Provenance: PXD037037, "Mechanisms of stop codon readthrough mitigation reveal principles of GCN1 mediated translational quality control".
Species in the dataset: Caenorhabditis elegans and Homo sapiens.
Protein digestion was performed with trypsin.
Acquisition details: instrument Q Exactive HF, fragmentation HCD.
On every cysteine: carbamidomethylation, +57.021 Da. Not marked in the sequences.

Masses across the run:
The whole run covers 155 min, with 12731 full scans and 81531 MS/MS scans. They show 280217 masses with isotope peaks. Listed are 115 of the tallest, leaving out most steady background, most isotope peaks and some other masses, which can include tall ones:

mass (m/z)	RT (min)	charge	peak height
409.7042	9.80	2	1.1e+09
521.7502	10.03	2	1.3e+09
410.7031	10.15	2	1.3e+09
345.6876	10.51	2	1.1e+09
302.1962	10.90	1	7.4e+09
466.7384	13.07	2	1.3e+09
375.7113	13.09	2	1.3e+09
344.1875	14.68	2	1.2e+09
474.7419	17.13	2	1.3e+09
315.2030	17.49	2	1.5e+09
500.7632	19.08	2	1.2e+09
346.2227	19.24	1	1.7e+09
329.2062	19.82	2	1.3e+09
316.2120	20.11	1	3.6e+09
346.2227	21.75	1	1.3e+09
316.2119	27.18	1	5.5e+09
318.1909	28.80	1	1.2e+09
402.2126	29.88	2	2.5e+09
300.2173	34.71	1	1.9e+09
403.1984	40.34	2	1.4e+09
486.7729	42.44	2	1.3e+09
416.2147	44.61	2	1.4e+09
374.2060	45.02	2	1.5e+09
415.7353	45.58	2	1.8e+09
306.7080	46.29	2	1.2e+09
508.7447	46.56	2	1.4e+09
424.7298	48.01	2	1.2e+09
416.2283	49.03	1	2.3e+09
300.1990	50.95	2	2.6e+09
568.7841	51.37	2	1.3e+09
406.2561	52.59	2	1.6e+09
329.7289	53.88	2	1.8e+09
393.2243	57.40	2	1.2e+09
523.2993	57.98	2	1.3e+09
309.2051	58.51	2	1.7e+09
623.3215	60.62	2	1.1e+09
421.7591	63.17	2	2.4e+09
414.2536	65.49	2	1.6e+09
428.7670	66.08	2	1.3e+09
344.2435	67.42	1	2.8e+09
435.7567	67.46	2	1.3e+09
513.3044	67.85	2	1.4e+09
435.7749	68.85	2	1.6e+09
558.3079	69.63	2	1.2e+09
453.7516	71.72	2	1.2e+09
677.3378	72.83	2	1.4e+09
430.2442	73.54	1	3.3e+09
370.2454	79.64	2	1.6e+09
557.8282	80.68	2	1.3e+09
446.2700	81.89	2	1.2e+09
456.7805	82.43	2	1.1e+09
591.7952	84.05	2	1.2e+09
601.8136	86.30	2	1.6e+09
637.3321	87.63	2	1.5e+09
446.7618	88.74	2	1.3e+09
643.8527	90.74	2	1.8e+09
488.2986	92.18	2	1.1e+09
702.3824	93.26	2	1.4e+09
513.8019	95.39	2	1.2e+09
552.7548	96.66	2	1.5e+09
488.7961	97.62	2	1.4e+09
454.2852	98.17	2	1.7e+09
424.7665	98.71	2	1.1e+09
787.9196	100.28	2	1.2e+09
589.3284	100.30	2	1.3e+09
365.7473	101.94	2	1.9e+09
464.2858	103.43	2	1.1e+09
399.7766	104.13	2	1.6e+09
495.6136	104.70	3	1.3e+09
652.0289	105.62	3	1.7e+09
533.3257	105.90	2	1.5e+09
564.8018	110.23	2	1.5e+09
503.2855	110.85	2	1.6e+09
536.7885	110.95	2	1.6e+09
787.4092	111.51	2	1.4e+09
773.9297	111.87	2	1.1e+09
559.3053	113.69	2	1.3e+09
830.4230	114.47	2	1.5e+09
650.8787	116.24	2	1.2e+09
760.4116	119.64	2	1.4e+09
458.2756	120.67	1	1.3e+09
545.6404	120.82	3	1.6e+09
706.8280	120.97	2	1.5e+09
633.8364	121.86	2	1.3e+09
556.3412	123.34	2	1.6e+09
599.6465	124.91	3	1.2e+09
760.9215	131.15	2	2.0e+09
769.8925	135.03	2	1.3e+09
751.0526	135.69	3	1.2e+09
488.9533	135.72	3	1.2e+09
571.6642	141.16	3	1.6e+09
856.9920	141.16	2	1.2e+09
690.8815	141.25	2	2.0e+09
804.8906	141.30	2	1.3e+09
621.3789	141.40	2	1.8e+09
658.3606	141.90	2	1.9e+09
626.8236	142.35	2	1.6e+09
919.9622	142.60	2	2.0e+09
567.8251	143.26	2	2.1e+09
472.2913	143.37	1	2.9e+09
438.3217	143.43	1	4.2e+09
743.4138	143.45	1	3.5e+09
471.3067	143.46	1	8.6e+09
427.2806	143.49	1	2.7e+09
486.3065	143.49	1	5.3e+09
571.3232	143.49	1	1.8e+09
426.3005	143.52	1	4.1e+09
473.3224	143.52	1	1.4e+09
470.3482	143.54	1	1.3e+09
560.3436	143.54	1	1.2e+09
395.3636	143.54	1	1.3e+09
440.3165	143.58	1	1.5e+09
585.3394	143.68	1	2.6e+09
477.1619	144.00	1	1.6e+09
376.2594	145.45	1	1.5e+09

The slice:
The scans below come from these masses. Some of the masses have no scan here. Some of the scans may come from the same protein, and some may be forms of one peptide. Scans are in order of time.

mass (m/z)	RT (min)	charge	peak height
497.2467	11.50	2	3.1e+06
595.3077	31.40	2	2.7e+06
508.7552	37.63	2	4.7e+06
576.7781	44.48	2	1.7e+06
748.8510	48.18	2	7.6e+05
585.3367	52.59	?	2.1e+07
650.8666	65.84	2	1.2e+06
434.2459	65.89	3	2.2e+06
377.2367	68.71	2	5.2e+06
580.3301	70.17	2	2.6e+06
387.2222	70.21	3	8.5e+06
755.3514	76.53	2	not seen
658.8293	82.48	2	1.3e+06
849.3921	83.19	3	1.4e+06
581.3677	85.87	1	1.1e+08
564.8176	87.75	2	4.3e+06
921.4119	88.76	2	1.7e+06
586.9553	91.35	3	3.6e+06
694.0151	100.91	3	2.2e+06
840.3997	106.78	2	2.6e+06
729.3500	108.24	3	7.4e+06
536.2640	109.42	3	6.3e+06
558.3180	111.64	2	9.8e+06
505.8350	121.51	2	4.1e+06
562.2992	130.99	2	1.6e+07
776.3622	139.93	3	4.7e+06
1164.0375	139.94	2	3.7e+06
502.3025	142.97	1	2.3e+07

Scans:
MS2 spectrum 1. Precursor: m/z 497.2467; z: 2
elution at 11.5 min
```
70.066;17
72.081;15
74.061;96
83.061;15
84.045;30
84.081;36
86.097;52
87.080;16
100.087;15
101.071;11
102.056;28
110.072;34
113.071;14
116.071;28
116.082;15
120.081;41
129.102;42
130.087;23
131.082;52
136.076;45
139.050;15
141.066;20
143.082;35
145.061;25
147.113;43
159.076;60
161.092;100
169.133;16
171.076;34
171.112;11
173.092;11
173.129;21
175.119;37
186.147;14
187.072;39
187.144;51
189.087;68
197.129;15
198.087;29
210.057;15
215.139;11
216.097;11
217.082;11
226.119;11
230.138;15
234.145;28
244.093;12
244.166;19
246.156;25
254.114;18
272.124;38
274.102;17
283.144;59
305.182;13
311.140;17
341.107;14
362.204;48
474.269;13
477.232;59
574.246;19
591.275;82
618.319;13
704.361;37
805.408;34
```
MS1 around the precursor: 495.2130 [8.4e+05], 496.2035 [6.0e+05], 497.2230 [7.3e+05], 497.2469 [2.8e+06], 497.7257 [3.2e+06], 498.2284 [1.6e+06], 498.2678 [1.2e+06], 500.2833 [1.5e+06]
ID: TSTLNDGASK
Confidence: 0.99
Source protein: Putative succinate dehydrogenase [ubiquinone] cytochrome b small subunit, mitochondrial (sdhd-1, O62215)
Peak assignments:
mz,ion
147.113,y1 +K
234.145,y2 +S
305.182,y3 +A
362.204,y4 +G
477.232,y5 +D
591.275,y6 +N
704.361,y7 +L
805.408,y8 +T
189.087,b2 +TS
129.102,y1-H2O
130.087,y1-NH3
574.246,y6-NH3
171.076,b2-H2O
272.124,b3-H2O
74.061,a1
161.092,a2
131.082,internal AS-CO
141.066,internal AS-H2O
159.076,internal AS
187.144,internal TL-CO
197.129,internal TL-H2O
198.087,internal GAS-H2O
215.139,internal TL
216.097,internal GAS
244.093,internal DGA
84.081,imm(K-NH3)
86.097,imm(L/I)

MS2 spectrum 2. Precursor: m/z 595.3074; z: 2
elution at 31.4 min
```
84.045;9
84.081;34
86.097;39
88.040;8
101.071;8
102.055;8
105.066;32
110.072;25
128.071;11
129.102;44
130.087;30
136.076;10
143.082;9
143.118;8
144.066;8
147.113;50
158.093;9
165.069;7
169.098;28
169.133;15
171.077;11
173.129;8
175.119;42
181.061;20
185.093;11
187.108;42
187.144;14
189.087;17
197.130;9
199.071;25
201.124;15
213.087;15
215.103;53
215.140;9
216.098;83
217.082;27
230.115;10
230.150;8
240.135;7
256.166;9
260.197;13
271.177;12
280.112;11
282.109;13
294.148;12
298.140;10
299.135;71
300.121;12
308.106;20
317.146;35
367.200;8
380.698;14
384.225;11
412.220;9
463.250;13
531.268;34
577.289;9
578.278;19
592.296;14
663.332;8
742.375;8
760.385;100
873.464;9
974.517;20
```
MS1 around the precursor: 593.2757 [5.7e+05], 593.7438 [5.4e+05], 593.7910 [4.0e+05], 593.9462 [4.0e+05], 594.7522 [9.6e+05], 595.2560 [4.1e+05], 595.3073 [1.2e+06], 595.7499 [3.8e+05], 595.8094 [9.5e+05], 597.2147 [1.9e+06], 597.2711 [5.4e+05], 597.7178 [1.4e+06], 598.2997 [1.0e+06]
ID: SQTLPAEGSATK
Confidence: 0.99
Source protein: Spectrin beta chain (unc-70, E0AHA7)
Peak assignments:
mz,ion
147.113,y1 +K
463.250,y5
592.296,y6 +E
663.332,y7 +A
760.385,y8 +P
380.698,y8^2+
873.464,y9 +L
974.517,y10 +T
216.098,b2 +SQ
317.146,b3 +T
129.102,y1-H2O
130.087,y1-NH3
230.150,y2-H2O
742.375,y8-H2O
199.071,b2-NH3
299.135,b3-H2O
300.121,b3-NH3
412.220,b4-H2O
169.098,internal PA
187.144,internal TL-CO
197.130,internal TL-H2O
215.140,internal TL
230.115,internal QT
298.140,internal PAE
84.045,imm(E-H2O)
84.081,imm(K-NH3)
86.097,imm(L/I)
101.071,imm(Q)
102.055,imm(E)

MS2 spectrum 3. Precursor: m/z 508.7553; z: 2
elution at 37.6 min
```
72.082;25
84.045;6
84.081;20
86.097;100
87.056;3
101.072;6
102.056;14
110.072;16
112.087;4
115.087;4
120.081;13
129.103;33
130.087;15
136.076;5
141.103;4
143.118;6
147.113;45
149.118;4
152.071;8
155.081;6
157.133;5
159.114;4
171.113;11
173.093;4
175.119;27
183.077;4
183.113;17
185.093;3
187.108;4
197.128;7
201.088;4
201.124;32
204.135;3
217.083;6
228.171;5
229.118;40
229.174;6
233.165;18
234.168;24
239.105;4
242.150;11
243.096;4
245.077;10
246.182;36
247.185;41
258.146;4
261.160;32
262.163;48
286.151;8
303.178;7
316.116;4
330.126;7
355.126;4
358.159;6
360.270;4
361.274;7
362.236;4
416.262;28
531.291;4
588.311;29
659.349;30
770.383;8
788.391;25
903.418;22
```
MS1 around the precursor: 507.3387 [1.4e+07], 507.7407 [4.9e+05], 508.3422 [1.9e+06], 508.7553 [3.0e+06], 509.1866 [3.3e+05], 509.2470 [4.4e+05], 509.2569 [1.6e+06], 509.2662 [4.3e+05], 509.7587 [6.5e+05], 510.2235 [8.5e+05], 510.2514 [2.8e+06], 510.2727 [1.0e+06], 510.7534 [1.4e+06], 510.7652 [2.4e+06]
ID: LDEAGDLQR
Confidence: 0.99
Source protein: Spectrin beta chain (unc-70, E0AHA7)
Peak assignments:
mz,ion
175.119,y1 +R
303.178,y2 +Q
416.262,y3 +L
531.291,y4 +D
588.311,y5 +G
659.349,y6 +A
788.391,y7 +E
903.418,y8 +D
229.118,b2 +LD
358.159,b3 +E
286.151,y2-NH3
770.383,y7-H2O
201.124,a2
316.116,internal DEA
84.045,imm(E-H2O)
86.097,imm(L/I)
101.072,imm(Q)
102.056,imm(E)
112.087,imm(R-NH3)

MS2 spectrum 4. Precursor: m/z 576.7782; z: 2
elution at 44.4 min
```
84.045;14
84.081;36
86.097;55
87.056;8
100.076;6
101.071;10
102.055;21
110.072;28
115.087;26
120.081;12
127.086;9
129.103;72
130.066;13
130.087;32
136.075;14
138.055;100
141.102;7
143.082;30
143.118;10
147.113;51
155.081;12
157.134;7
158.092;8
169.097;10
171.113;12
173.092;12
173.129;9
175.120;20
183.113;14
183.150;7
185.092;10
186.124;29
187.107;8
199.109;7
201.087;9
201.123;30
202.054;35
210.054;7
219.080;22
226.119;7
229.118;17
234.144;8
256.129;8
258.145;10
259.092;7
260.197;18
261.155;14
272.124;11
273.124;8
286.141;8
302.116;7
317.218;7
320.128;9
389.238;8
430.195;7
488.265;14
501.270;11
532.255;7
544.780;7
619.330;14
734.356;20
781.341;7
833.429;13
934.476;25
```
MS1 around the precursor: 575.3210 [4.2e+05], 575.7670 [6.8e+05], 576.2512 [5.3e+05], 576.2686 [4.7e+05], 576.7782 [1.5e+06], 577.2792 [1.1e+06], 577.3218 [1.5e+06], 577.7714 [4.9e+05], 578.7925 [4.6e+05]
ID: AM[+15.9949]TVDTEELK
Confidence: 0.99
Source protein: CHCH domain-containing protein (CELE_ZK616.3, V6CJI3)
Peak assignments:
mz,ion
147.113,y1 +K
260.197,y2 +L
389.238,y3 +E
619.330,y5 +TE
734.356,y6 +D
833.429,y7 +V
934.476,y8 +T
219.080,b2 +AM[+15.9949]
320.128,b3 +T
129.103,y1-H2O
130.087,y1-NH3
532.255,y9-H2O^2+
155.081,b2-CH4SO
256.129,b3-CH4SO
302.116,b3-H2O
544.780,p-CH4SO^2+
84.045,imm(E-H2O)
84.081,imm(K-NH3)
86.097,imm(L/I)
102.055,imm(E)

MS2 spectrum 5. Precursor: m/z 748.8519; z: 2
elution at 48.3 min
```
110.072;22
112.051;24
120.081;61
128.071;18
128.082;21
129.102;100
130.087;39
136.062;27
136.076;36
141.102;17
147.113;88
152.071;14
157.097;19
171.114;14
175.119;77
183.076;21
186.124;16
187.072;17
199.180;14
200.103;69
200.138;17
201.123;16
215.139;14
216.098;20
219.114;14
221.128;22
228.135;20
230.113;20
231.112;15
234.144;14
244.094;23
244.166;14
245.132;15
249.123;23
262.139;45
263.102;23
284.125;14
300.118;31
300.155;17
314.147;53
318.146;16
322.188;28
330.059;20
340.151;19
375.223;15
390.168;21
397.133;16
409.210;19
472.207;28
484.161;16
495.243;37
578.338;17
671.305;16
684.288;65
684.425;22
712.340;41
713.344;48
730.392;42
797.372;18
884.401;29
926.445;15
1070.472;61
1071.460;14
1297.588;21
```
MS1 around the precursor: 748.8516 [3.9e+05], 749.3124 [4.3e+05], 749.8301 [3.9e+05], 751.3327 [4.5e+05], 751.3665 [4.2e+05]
ID: AQNLGESLPDCHR
Confidence: 0.99
Source protein: Spectrin beta chain (unc-70, E0AHA7)
Peak assignments:
mz,ion
175.119,y1 +R
472.207,y3 +CH
684.288,y5 +PD
797.372,y6 +L
884.401,y7 +S
1070.472,y9 +GE
1297.588,y11 +NL
200.103,b2 +AQ
314.147,b3 +N
183.076,b2-NH3
300.155,internal LGE
110.072,imm(H)

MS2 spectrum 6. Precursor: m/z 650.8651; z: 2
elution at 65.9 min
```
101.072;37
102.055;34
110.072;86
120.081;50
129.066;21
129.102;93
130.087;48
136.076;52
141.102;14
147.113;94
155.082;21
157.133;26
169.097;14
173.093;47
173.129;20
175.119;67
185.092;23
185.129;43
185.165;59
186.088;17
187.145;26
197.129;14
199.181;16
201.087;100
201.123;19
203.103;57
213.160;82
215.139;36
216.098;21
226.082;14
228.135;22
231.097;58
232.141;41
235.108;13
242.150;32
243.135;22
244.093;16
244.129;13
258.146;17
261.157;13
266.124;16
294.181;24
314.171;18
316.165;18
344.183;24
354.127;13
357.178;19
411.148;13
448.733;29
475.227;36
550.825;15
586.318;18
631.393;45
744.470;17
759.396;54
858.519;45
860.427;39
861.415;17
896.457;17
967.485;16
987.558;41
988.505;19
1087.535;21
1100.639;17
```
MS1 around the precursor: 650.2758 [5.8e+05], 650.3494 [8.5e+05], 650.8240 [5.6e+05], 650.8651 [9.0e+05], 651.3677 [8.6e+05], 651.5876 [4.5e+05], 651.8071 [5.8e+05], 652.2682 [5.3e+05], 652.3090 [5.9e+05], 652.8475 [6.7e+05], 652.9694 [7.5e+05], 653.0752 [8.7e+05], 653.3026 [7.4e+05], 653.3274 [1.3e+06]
ID: AELENLSQLRK
Confidence: 0.99
Source protein: Spectrin beta chain (unc-70, E0AHA7)
Peak assignments:
mz,ion
147.113,y1 +K
631.393,y5
744.470,y6 +L
858.519,y7 +N
987.558,y8 +E
1100.639,y9 +L
550.825,y9^2+
201.087,b2 +AE
314.171,b3 +L
129.102,y1-H2O
130.087,y1-NH3
173.093,a2
357.178,internal LEN
101.072,imm(Q)
102.055,imm(E)

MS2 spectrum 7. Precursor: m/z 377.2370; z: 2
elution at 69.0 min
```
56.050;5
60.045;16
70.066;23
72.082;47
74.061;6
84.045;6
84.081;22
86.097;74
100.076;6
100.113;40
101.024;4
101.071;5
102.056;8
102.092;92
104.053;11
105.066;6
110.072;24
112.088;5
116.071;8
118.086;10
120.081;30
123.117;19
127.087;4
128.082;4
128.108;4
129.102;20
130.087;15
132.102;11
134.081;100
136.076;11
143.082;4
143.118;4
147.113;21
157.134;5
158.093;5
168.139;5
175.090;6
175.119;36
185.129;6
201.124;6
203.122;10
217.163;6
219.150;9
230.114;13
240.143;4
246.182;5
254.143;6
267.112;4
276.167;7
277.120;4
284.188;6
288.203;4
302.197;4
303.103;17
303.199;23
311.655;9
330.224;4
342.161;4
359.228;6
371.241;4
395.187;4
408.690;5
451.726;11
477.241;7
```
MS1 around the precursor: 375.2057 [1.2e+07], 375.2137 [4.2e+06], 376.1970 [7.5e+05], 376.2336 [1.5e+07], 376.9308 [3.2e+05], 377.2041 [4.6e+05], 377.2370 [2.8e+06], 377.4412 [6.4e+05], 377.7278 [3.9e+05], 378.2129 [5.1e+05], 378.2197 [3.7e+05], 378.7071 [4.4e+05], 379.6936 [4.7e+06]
ID: no confident match

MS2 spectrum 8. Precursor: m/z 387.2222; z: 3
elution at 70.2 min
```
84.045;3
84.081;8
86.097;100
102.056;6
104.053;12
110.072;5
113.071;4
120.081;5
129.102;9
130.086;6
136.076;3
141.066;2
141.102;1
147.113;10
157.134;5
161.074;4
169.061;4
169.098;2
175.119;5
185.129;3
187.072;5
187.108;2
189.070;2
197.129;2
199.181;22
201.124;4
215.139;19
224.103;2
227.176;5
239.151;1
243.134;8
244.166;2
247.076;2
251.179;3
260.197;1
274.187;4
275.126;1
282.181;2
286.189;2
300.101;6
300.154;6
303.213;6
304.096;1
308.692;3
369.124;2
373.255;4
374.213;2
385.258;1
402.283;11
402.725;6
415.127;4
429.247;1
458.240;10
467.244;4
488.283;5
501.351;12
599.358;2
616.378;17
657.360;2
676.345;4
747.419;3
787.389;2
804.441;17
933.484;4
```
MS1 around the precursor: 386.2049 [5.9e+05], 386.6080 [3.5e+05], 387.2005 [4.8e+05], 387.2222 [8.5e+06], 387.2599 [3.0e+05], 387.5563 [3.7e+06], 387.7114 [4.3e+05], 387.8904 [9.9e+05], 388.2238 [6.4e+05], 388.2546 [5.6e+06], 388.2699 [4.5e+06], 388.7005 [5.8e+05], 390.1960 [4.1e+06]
ID: ILEGMDVVRK
Confidence: 0.99
Source protein: Peptidyl-prolyl cis-trans isomerase 5 (cyn-5, P52013)
Peak assignments:
mz,ion
147.113,y1 +K
303.213,y2 +R
402.283,y3 +V
501.351,y4 +V
251.179,y4^2+
616.378,y5 +D
308.692,y5^2+
747.419,y6 +M
374.213,y6^2+
804.441,y7 +G
402.725,y7^2+
933.484,y8 +E
467.244,y8^2+
227.176,b2 +IL
129.102,y1-H2O
130.086,y1-NH3
286.189,y2-NH3
385.258,y3-NH3
458.240,y8-H2O^2+
199.181,a2
161.074,internal GM-CO
169.061,internal EG-H2O
187.072,internal EG
189.070,internal GM
215.139,internal LE-CO
243.134,internal LE
247.076,internal MD
300.154,internal LEG
304.096,internal GMD
84.045,imm(E-H2O)
84.081,imm(K-NH3)
86.097,imm(L/I)
102.056,imm(E)
104.053,imm(M)

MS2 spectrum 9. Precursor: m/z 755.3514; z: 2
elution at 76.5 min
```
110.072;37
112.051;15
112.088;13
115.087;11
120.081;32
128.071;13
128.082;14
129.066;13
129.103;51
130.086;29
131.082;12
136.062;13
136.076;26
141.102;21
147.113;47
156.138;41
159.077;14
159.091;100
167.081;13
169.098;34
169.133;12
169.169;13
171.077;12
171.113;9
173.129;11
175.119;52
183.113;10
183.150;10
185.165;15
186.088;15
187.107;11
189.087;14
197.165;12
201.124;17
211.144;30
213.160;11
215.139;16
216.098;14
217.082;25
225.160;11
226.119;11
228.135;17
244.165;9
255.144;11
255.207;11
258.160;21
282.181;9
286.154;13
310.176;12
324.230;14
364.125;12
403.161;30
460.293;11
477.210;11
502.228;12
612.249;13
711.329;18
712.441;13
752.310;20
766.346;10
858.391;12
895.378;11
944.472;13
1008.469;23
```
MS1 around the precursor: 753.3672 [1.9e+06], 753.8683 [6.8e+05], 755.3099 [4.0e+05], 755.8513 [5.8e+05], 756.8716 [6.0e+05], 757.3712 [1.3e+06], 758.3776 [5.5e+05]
ID: SEWVLEM[+15.9949]QNTEK
Confidence: 0.99
Source protein: CHCH domain-containing protein (CELE_ZK616.3, V6CJI3)
Peak assignments:
mz,ion
147.113,y1 +K
766.346,y6
895.378,y7 +E
1008.469,y8 +L
217.082,b2 +SE
403.161,b3 +W
502.228,b4 +V
129.103,y1-H2O
130.086,y1-NH3
944.472,y8-CH4SO
189.087,a2
159.091,imm(W)

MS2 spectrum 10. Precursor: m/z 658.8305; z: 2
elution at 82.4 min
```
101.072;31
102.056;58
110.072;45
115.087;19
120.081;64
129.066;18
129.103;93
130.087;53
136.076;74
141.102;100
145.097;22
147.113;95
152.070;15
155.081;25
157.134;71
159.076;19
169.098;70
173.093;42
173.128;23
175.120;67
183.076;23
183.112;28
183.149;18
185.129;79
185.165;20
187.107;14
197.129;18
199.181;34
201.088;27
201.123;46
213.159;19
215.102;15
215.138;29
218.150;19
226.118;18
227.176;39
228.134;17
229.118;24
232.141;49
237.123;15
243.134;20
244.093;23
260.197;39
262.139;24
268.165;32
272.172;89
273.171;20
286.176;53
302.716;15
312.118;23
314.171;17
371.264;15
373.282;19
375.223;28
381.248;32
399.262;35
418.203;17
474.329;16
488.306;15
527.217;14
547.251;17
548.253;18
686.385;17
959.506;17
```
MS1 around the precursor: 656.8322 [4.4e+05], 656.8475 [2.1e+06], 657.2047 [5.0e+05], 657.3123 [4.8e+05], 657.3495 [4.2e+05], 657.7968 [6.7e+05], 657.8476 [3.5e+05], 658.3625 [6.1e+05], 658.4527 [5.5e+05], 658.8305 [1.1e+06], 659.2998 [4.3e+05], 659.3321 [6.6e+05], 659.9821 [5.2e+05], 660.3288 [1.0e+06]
ID: unknown

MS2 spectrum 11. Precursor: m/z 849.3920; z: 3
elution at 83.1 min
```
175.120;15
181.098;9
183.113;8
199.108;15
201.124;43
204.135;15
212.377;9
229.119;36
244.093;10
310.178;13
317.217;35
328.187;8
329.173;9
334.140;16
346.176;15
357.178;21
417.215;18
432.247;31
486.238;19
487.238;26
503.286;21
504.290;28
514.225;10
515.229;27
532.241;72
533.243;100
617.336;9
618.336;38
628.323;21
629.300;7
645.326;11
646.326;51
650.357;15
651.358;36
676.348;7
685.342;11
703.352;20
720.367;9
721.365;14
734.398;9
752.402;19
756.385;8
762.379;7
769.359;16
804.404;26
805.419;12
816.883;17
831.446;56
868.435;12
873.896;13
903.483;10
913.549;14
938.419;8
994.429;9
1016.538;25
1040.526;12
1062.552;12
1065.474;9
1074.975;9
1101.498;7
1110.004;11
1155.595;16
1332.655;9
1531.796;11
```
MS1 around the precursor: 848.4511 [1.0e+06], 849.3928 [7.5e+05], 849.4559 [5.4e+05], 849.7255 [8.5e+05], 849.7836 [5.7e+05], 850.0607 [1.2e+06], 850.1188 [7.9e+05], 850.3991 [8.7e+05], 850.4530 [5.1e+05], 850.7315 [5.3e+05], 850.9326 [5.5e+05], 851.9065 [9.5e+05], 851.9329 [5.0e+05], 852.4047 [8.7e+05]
ID: EVVAGSQENGQDYEHVQMLQER
Confidence: 0.99
Source protein: Spectrin beta chain (unc-70, E0AHA7)
Peak assignments:
mz,ion
175.120,y1 +R
676.348,y5
804.404,y6 +Q
903.483,y7 +V
1040.526,y8 +H
1332.655,y10 +YE
816.883,y13^2+ +GQD
873.896,y14^2+ +N
938.419,y15^2+ +E
1110.004,y19^2+
229.119,b2 +EV
328.187,b3 +V
1065.474,y18-H2O^2+
1101.498,y19-NH3^2+
310.178,b3-H2O
201.124,a2

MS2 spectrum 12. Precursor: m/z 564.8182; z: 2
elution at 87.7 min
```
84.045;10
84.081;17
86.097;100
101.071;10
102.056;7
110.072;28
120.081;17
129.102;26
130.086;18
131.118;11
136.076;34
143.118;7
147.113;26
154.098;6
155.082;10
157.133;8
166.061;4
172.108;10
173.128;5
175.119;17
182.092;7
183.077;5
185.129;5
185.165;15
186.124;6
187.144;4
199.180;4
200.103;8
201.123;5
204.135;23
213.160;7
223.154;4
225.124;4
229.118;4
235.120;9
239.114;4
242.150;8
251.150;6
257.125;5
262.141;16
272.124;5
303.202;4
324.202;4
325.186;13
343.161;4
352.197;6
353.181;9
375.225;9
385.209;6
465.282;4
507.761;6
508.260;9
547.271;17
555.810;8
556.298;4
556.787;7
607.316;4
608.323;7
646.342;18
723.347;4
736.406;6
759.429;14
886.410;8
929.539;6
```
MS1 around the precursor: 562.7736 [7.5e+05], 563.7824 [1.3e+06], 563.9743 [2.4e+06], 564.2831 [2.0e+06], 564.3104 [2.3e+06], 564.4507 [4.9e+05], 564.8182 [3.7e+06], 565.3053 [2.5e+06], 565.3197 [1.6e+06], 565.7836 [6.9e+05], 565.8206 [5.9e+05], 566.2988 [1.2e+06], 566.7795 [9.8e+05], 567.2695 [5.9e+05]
ID: QAGLIVGDIDK
Confidence: 0.99
Source protein: Xaa-Pro dipeptidase (CELE_K12C11.1, O44995)
Peak assignments:
mz,ion
147.113,y1 +K
262.141,y2 +D
375.225,y3 +I
547.271,y5 +GD
646.342,y6 +V
759.429,y7 +I
929.539,y9 +GL
200.103,b2 +QA
257.125,b3 +G
129.102,y1-H2O
130.086,y1-NH3
182.092,b2-H2O
183.077,b2-NH3
239.114,b3-H2O
352.197,b4-H2O
353.181,b4-NH3
465.282,b5-H2O
736.406,b8-H2O
101.071,a1
172.108,a2
555.810,p-H2O^2+
556.298,p-NH3^2+
185.165,internal IV-CO
201.123,internal DI-CO
213.160,internal IV
229.118,internal DI
242.150,internal AGL
272.124,internal VGD
385.209,internal IVGD
84.045,imm(Q-NH3)
84.081,imm(K-NH3)
86.097,imm(L/I)

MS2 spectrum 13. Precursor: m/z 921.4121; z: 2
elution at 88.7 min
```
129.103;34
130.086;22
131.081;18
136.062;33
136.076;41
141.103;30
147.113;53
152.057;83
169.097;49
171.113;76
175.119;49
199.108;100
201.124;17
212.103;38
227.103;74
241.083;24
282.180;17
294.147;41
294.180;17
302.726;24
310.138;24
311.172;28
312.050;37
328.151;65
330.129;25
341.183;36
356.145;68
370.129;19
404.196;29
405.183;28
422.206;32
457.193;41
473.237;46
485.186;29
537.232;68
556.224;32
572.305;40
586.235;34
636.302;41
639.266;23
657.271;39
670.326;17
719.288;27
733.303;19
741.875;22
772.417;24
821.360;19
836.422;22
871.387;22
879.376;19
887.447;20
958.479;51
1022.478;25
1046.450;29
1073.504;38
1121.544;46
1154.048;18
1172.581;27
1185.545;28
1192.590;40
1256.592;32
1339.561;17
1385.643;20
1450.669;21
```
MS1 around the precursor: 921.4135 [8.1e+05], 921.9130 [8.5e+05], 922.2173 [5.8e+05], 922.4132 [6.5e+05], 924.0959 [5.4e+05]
ID: TPEEEAYADSIVDQM[+15.9949]K
Confidence: 0.99
Source protein: glutathione transferase (gst-35, Q8T7Z3)
Peak assignments:
mz,ion
147.113,y1 +K
294.147,y2 +M[+15.9949]
422.206,y3 +Q
537.232,y4 +D
636.302,y5 +V
836.422,y7 +SI
1022.478,y9 +AD
1185.545,y10 +Y
1256.592,y11 +A
1385.643,y12 +E
199.108,b2 +TP
328.151,b3 +E
457.193,b4 +E
586.235,b5 +E
657.271,b6 +A
129.103,y1-H2O
130.086,y1-NH3
404.196,y3-H2O
405.183,y3-NH3
473.237,y4-CH4SO
572.305,y5-CH4SO
772.417,y7-CH4SO
887.447,y8-CH4SO
958.479,y9-CH4SO
1121.544,y10-CH4SO
1192.590,y11-CH4SO
1450.669,y13-CH4SO
310.138,b3-H2O
639.266,b6-H2O
171.113,a2
330.129,internal EEA
356.145,internal PEE
485.186,internal PEEE
556.224,internal PEEEA
719.288,internal PEEEAY
136.076,imm(Y)

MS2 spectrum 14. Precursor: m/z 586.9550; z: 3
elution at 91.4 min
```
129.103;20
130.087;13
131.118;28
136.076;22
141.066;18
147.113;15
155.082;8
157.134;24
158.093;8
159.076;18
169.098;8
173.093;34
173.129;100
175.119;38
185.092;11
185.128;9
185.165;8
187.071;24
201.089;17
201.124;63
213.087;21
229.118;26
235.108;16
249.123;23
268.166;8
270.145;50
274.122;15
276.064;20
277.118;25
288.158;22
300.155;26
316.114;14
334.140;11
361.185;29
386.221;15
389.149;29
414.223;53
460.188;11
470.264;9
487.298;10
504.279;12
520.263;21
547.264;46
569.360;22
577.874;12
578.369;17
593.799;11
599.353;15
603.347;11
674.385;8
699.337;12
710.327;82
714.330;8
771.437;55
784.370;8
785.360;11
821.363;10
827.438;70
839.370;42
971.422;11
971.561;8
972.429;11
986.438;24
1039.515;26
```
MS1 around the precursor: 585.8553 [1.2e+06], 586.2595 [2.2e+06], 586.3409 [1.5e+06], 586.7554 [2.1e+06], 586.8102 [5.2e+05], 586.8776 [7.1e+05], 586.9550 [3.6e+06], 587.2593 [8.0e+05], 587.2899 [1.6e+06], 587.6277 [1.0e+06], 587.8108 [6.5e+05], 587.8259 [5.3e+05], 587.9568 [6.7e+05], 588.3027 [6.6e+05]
ID: LCDLAFPDPQDRPSK
Confidence: 0.99
Source protein: Probable actin-related protein 2/3 complex subunit 3 (arx-5, Q9XWV3)
Peak assignments:
mz,ion
147.113,y1 +K
487.298,y4 +RPS
827.438,y7 +PQD
414.223,y7^2+
1039.515,y9 +PD
520.263,y9^2+
593.799,y10^2+ +F
274.122,b2 +LC
389.149,b3 +D
129.103,y1-H2O
130.087,y1-NH3

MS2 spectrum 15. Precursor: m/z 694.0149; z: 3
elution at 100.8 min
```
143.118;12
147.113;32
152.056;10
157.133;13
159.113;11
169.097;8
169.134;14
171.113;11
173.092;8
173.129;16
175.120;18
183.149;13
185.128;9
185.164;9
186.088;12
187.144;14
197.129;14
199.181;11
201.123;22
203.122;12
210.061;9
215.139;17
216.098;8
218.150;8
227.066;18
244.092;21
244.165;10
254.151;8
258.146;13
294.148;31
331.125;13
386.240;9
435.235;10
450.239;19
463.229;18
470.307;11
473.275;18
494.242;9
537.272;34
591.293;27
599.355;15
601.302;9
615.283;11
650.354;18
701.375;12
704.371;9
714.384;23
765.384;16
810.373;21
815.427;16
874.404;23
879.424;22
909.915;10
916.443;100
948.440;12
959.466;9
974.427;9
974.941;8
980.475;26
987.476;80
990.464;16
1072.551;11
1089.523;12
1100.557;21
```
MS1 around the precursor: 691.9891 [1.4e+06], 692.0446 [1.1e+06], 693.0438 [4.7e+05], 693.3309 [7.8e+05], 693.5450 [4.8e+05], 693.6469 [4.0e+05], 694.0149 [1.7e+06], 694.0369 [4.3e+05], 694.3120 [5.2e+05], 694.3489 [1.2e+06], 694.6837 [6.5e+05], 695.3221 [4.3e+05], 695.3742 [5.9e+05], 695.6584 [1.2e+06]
ID: TRVLEDSDALTNDLSGVM[+15.9949]K
Confidence: 0.99
Source protein: Spectrin beta chain (unc-70, E0AHA7)
Peak assignments:
mz,ion
147.113,y1 +K
294.148,y2 +M[+15.9949]
450.239,y4 +GV
537.272,y5 +S
650.354,y6 +L
765.384,y7 +D
879.424,y8 +N
980.475,y9 +T
470.307,b4
599.355,b5 +E
714.384,b6 +D
916.443,b8 +SD
987.476,b9 +A
494.242,b9^2+
1100.557,b10 +L
601.302,b11^2+ +T
386.240,y4-CH4SO
473.275,y5-CH4SO
815.427,y8-CH4SO
157.133,internal AL-CO
173.129,internal LS-CO
185.128,internal AL
187.144,internal LT-CO
197.129,internal LT-H2O
201.123,internal LS
215.139,internal LT
216.098,internal TN
258.146,internal LSG
331.125,internal TND

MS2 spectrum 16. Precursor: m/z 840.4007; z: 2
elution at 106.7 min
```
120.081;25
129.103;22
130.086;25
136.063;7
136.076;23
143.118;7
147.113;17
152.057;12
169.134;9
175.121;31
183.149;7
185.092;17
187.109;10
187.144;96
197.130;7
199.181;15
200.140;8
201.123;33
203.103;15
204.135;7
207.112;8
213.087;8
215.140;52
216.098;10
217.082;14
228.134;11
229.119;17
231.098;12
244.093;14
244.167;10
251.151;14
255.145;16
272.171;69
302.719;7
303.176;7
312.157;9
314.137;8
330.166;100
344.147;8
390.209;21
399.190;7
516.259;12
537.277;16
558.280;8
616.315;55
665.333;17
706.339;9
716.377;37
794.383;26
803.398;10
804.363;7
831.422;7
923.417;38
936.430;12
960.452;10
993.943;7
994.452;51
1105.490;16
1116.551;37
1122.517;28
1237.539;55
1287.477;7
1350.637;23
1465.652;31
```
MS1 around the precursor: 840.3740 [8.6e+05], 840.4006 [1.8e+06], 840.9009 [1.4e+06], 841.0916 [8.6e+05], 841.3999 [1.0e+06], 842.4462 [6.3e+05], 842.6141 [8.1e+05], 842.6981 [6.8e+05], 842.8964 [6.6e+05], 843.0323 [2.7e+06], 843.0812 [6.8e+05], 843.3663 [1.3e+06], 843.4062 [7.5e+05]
ID: TLDIDQAEEQFSQR
Confidence: 0.99
Source protein: Transcription initiation factor IIF subunit alpha (gtf-2f1, Q17558)
Peak assignments:
mz,ion
175.121,y1 +R
303.176,y2 +Q
390.209,y3 +S
537.277,y4 +F
665.333,y5 +Q
794.383,y6 +E
923.417,y7 +E
994.452,y8 +A
1122.517,y9 +Q
1237.539,y10 +D
1350.637,y11 +I
1465.652,y12 +D
215.140,b2 +TL
330.166,b3 +D
558.280,b5 +ID
1105.490,y9-NH3
197.130,b2-H2O
312.157,b3-H2O
187.144,a2
201.123,internal LD-CO
216.098,internal SQ
229.119,internal LD
244.093,internal DQ
344.147,internal DID
120.081,imm(F)

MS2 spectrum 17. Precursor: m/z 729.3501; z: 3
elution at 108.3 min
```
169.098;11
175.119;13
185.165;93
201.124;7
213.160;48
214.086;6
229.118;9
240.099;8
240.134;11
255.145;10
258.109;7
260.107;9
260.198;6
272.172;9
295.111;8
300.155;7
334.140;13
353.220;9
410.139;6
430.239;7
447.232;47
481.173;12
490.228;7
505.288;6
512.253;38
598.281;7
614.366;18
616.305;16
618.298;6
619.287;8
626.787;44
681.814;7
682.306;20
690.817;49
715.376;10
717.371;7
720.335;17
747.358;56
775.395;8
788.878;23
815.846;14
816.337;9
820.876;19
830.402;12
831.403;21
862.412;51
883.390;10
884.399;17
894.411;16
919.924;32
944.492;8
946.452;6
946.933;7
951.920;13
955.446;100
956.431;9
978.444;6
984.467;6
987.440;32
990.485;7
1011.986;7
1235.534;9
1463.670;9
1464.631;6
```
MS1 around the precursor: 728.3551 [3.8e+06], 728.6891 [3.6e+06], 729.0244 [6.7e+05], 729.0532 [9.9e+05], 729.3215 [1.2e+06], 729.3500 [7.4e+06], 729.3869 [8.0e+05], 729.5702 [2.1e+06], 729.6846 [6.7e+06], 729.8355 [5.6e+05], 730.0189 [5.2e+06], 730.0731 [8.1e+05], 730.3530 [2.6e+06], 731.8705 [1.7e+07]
ID: VIADFM[+15.9949]IQGGDFTRGDGTGGR
Confidence: 0.99
Source protein: Peptidyl-prolyl cis-trans isomerase 5 (cyn-5, P52013)
Peak assignments:
mz,ion
175.119,y1 +R
447.232,y5
512.253,y10^2+
598.281,y12^2+ +GD
626.787,y13^2+ +G
690.817,y14^2+ +Q
747.358,y15^2+ +I
820.876,y16^2+ +M[+15.9949]
894.411,y17^2+ +F
951.920,y18^2+ +D
987.440,y19^2+ +A
213.160,b2 +VI
1235.534,y13-NH3
681.814,y14-H2O^2+
682.306,y14-NH3^2+
788.878,y16-CH4SO^2+
862.412,y17-CH4SO^2+
919.924,y18-CH4SO^2+
955.446,y19-CH4SO^2+
978.444,y19-H2O^2+
185.165,a2
295.111,internal FM[+15.9949]
300.155,internal IAD
334.140,internal ADF
410.139,internal DFM[+15.9949]
481.173,internal ADFM[+15.9949]
Probable co-eluting peptide: HPDADALYVEQIDVGESAPR (3+), giving y2 272.172, y4 430.239, y6 616.305, y7 715.376, b7 720.335, y8 830.402, b8 883.390

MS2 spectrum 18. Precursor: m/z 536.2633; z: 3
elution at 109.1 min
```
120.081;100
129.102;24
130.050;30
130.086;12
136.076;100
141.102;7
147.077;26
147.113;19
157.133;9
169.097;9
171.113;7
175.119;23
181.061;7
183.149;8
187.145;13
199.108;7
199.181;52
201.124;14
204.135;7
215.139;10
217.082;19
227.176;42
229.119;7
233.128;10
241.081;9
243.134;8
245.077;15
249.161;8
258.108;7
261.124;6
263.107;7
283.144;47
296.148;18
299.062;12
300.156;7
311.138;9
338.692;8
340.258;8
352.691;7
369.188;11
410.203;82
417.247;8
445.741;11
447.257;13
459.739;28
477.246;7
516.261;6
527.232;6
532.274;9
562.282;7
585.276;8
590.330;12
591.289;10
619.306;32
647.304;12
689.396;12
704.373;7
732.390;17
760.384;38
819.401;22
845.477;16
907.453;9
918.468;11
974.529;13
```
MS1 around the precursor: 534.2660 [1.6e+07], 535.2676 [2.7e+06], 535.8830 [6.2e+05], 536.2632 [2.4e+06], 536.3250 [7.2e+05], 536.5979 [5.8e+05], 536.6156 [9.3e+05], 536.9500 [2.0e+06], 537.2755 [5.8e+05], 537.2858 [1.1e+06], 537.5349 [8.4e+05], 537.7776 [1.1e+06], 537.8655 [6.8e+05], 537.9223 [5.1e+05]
ID: none found

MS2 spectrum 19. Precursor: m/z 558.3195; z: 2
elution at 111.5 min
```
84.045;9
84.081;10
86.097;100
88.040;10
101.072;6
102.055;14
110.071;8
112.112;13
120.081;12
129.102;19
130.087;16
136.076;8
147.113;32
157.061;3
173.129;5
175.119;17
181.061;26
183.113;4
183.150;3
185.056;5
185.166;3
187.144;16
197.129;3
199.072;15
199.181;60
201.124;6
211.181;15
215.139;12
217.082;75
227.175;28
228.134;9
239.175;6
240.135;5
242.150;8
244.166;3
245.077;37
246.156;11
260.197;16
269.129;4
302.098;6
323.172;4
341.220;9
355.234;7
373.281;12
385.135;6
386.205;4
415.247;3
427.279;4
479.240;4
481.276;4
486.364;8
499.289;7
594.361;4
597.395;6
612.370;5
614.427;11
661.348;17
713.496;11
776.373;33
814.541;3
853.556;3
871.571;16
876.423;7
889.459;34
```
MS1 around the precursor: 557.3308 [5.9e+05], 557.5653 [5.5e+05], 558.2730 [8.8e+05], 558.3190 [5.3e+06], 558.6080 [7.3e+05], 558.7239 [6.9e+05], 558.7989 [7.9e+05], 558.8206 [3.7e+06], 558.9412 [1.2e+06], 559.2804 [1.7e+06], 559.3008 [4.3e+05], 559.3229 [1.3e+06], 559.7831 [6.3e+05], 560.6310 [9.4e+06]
ID: DEGTVQLLLK
Confidence: 0.99
Source protein: Spectrin beta chain (unc-70, E0AHA7)
Peak assignments:
mz,ion
147.113,y1 +K
260.197,y2 +L
373.281,y3 +L
486.364,y4 +L
614.427,y5 +Q
713.496,y6 +V
814.541,y7 +T
871.571,y8 +G
245.077,b2 +DE
302.098,b3 +G
129.102,y1-H2O
130.087,y1-NH3
597.395,y5-NH3
853.556,y8-H2O
427.279,y8-H2O^2+
385.135,b4-H2O
88.040,a1
217.082,a2
173.129,internal TV-CO
183.113,internal TV-H2O
199.181,internal LL-CO
201.124,internal TV
227.175,internal LL
228.134,internal VQ
242.150,internal QL
341.220,internal VQL
355.234,internal QLL
386.205,internal GTVQ
84.045,imm(E-H2O)
84.081,imm(K-NH3)
86.097,imm(L/I)
101.072,imm(Q)
102.055,imm(E)

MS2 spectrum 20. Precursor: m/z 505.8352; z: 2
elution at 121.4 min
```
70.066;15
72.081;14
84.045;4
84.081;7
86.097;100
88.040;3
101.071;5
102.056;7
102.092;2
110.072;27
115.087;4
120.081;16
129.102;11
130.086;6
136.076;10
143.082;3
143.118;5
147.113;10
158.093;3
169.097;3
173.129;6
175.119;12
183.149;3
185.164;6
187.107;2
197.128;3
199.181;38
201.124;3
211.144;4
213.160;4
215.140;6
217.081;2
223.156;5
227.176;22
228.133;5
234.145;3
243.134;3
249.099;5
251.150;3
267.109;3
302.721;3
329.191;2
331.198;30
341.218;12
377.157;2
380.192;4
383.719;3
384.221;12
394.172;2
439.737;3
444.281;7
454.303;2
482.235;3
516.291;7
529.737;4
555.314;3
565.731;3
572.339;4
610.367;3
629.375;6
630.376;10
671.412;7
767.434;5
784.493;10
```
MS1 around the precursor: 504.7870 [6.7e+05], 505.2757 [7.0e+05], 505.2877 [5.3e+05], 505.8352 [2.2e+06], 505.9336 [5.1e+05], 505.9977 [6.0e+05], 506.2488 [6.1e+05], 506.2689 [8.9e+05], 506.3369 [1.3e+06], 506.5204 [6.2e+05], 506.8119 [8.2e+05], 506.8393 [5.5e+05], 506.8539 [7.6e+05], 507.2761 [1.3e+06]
ID: LLLVQLPSK
Confidence: 0.99
Source protein: Cleavage and polyadenylation specificity factor subunit 5 (cfim-1, Q93716)
Peak assignments:
mz,ion
147.113,y1 +K
234.145,y2 +S
331.198,y3 +P
444.281,y4 +L
572.339,y5 +Q
671.412,y6 +V
784.493,y7 +L
227.176,b2 +LL
129.102,y1-H2O
130.086,y1-NH3
555.314,y5-NH3
199.181,a2
183.149,internal LP-CO
185.164,internal LV-CO
211.144,internal LP
213.160,internal LV
228.133,internal VQ
341.218,internal LVQ
454.303,internal LLVQ
70.066,imm(P)
72.081,imm(V)
84.045,imm(Q-NH3)
84.081,imm(K-NH3)
86.097,imm(L/I)
101.071,imm(Q)

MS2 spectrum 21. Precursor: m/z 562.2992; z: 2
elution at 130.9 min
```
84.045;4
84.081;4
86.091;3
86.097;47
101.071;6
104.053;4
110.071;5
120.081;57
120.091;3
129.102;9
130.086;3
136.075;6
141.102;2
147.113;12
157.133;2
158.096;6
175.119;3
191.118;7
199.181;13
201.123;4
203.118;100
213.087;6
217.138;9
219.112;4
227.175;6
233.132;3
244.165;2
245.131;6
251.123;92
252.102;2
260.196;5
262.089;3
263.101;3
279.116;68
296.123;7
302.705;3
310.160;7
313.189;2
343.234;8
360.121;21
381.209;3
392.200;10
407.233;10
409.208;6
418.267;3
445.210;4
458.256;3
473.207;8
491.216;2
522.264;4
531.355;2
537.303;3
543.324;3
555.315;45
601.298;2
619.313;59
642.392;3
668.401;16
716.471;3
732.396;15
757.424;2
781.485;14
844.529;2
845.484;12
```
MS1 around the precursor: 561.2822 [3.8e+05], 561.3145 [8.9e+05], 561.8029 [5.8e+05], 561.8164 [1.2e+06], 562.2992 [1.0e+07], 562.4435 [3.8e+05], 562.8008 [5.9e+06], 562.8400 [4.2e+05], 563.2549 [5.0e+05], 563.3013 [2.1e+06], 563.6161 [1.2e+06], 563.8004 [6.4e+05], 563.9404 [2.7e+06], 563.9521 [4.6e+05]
ID: FMILPDM[+15.9949]LK
Confidence: 0.99
Source protein: Small nuclear ribonucleoprotein Sm D3 (snr-1, Q17348)
Peak assignments:
mz,ion
147.113,y1 +K
260.196,y2 +L
407.233,y3 +M[+15.9949]
522.264,y4 +D
619.313,y5 +P
310.160,y5^2+
732.396,y6 +L
845.484,y7 +I
279.116,b2 +FM
392.200,b3 +I
129.102,y1-H2O
130.086,y1-NH3
343.234,y3-CH4SO
555.315,y5-CH4SO
601.298,y5-H2O
668.401,y6-CH4SO
781.485,y7-CH4SO
251.123,a2
199.181,internal IL-CO
213.087,internal PD
217.138,internal MI-CO
227.175,internal IL
245.131,internal MI
360.121,internal PDM[+15.9949]
473.207,internal LPDM[+15.9949]
84.081,imm(K-NH3)
86.097,imm(L/I)
104.053,imm(M)
120.081,imm(F)

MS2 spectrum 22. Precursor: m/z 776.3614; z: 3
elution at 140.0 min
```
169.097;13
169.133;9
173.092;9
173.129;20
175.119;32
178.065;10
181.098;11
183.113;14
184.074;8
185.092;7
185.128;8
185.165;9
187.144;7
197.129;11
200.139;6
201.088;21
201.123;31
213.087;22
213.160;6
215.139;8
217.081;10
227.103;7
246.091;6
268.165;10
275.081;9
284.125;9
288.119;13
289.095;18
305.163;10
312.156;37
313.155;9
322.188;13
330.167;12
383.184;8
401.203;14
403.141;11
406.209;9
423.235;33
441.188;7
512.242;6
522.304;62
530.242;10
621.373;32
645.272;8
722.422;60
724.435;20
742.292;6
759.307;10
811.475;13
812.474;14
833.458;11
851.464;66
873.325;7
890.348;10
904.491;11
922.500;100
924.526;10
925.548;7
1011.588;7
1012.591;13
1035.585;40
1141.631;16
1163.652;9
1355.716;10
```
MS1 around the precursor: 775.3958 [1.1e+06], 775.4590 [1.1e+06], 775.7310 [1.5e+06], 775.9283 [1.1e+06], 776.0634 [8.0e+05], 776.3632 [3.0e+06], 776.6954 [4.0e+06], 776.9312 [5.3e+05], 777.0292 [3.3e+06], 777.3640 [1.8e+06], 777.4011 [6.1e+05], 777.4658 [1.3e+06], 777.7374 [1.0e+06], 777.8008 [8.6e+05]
ID: LSEAEDNMNCQLAETVVTFR
Confidence: 0.99
Source protein: Small nuclear ribonucleoprotein Sm D3 (snr-1, Q17348)
Peak assignments:
mz,ion
175.119,y1 +R
322.188,y2 +F
423.235,y3 +T
522.304,y4 +V
621.373,y5 +V
722.422,y6 +T
851.464,y7 +E
922.500,y8 +A
1035.585,y9 +L
1163.652,y10 +Q
201.123,b2 +LS
330.167,b3 +E
401.203,b4 +A
530.242,b5 +E
645.272,b6 +D
890.348,b8 +NM
305.163,y2-NH3
406.209,y3-NH3
833.458,y7-H2O
904.491,y8-H2O
183.113,b2-H2O
312.156,b3-H2O
512.242,b5-H2O
742.292,b7-NH3
873.325,b8-NH3
173.129,a2
173.092,internal EA-CO
185.128,internal LA
201.088,internal EA
217.081,internal SE
246.091,internal NM
275.081,internal NC
288.119,internal SEA
289.095,internal CQ
403.141,internal NCQ

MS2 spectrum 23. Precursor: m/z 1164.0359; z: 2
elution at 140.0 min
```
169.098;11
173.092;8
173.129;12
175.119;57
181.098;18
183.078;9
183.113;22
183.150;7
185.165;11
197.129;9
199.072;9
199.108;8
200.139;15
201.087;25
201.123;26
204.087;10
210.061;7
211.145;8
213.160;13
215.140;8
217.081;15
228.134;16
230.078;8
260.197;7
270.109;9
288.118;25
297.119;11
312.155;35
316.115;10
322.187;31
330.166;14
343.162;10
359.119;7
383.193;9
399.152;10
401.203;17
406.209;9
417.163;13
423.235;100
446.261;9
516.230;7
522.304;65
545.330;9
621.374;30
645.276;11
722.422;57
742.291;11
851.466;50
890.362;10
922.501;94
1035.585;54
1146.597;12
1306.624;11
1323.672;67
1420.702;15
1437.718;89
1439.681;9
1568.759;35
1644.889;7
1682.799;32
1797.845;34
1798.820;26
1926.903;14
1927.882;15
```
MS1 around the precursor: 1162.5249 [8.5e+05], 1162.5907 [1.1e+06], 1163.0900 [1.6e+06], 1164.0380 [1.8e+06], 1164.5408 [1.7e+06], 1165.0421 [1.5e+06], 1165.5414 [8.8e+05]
The same neutral mass as scan 22, in a different charge state and at about the same time. The peaks in common include scan 22's y2, y3, y4, y5, y6, y7, y8 and y9.
ID: LSEAEDNMNCQLAETVVTFR
Confidence: 0.99
Source protein: Small nuclear ribonucleoprotein Sm D3 (snr-1, Q17348)
Peak assignments:
mz,ion
175.119,y1 +R
322.187,y2 +F
423.235,y3 +T
522.304,y4 +V
621.374,y5 +V
722.422,y6 +T
851.466,y7 +E
922.501,y8 +A
1035.585,y9 +L
1323.672,y11 +CQ
1437.718,y12 +N
1568.759,y13 +M
1682.799,y14 +N
1797.845,y15 +D
201.123,b2 +LS
330.166,b3 +E
401.203,b4 +A
645.276,b6 +ED
890.362,b8 +NM
406.209,y3-NH3
1420.702,y12-NH3
183.113,b2-H2O
312.155,b3-H2O
383.193,b4-H2O
742.291,b7-NH3
173.129,a2
173.092,internal EA-CO
183.078,internal EA-H2O
199.072,internal SE-H2O
201.087,internal EA
217.081,internal SE
230.078,internal DN
270.109,internal SEA-H2O
288.118,internal SEA
316.115,internal AED
359.119,internal EDN
417.163,internal SEAE

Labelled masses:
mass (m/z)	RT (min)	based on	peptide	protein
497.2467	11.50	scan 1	TSTLNDGASK	sdhd-1
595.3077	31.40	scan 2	SQTLPAEGSATK	unc-70
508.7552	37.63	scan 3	LDEAGDLQR	unc-70
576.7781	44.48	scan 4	AM[+15.9949]TVDTEELK	CHCH domain-containing protein (V6CJI3)
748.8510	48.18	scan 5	AQNLGESLPDCHR	unc-70
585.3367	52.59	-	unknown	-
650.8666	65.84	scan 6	AELENLSQLRK	unc-70
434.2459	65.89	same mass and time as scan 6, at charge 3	AELENLSQLRK	unc-70
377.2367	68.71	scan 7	unknown	-
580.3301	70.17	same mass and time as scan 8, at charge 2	ILEGMDVVRK	cyn-5
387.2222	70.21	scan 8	ILEGMDVVRK	cyn-5
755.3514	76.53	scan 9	SEWVLEM[+15.9949]QNTEK	CHCH domain-containing protein (V6CJI3)
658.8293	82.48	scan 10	unknown	-
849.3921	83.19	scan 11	EVVAGSQENGQDYEHVQMLQER	unc-70
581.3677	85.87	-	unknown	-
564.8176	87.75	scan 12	QAGLIVGDIDK	Xaa-Pro dipeptidase (O44995)
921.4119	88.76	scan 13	TPEEEAYADSIVDQM[+15.9949]K	gst-35
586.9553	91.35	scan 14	LCDLAFPDPQDRPSK	arx-5
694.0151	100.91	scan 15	TRVLEDSDALTNDLSGVM[+15.9949]K	unc-70
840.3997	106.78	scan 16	TLDIDQAEEQFSQR	gtf-2f1
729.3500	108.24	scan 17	VIADFM[+15.9949]IQGGDFTRGDGTGGR	cyn-5
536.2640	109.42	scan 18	unknown	-
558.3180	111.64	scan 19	DEGTVQLLLK	unc-70
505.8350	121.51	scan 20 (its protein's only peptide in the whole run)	LLLVQLPSK	cfim-1 (rests on one peptide)
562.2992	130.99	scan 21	FMILPDM[+15.9949]LK	snr-1
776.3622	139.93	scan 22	LSEAEDNMNCQLAETVVTFR	snr-1
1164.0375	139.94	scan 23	LSEAEDNMNCQLAETVVTFR	snr-1
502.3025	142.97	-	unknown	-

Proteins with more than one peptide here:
- Scans 2, 3, 5, 6, 11, 15 and 19: 7 peptides of Spectrin beta chain (unc-70, E0AHA7). These scans cover residues 834-843, 891-901, 1034-1052, 1117-1125, 1570-1582, 1777-1798 and 2304-2315 of its 2326 residues.
- Scans 4 and 9: 2 peptides of CHCH domain-containing protein (CELE_ZK616.3, V6CJI3). These scans cover residues 32-43 and 121-130 of its 134 residues.
- Scans 8 and 17: 2 peptides of Peptidyl-prolyl cis-trans isomerase 5 (cyn-5, P52013). These scans cover residues 81-101 and 157-166 of its 204 residues.
- Scans 21, 22 and 23: 2 peptides of Small nuclear ribonucleoprotein Sm D3 (snr-1, Q17348). These scans cover residues 33-52 and 71-79 of its 136 residues.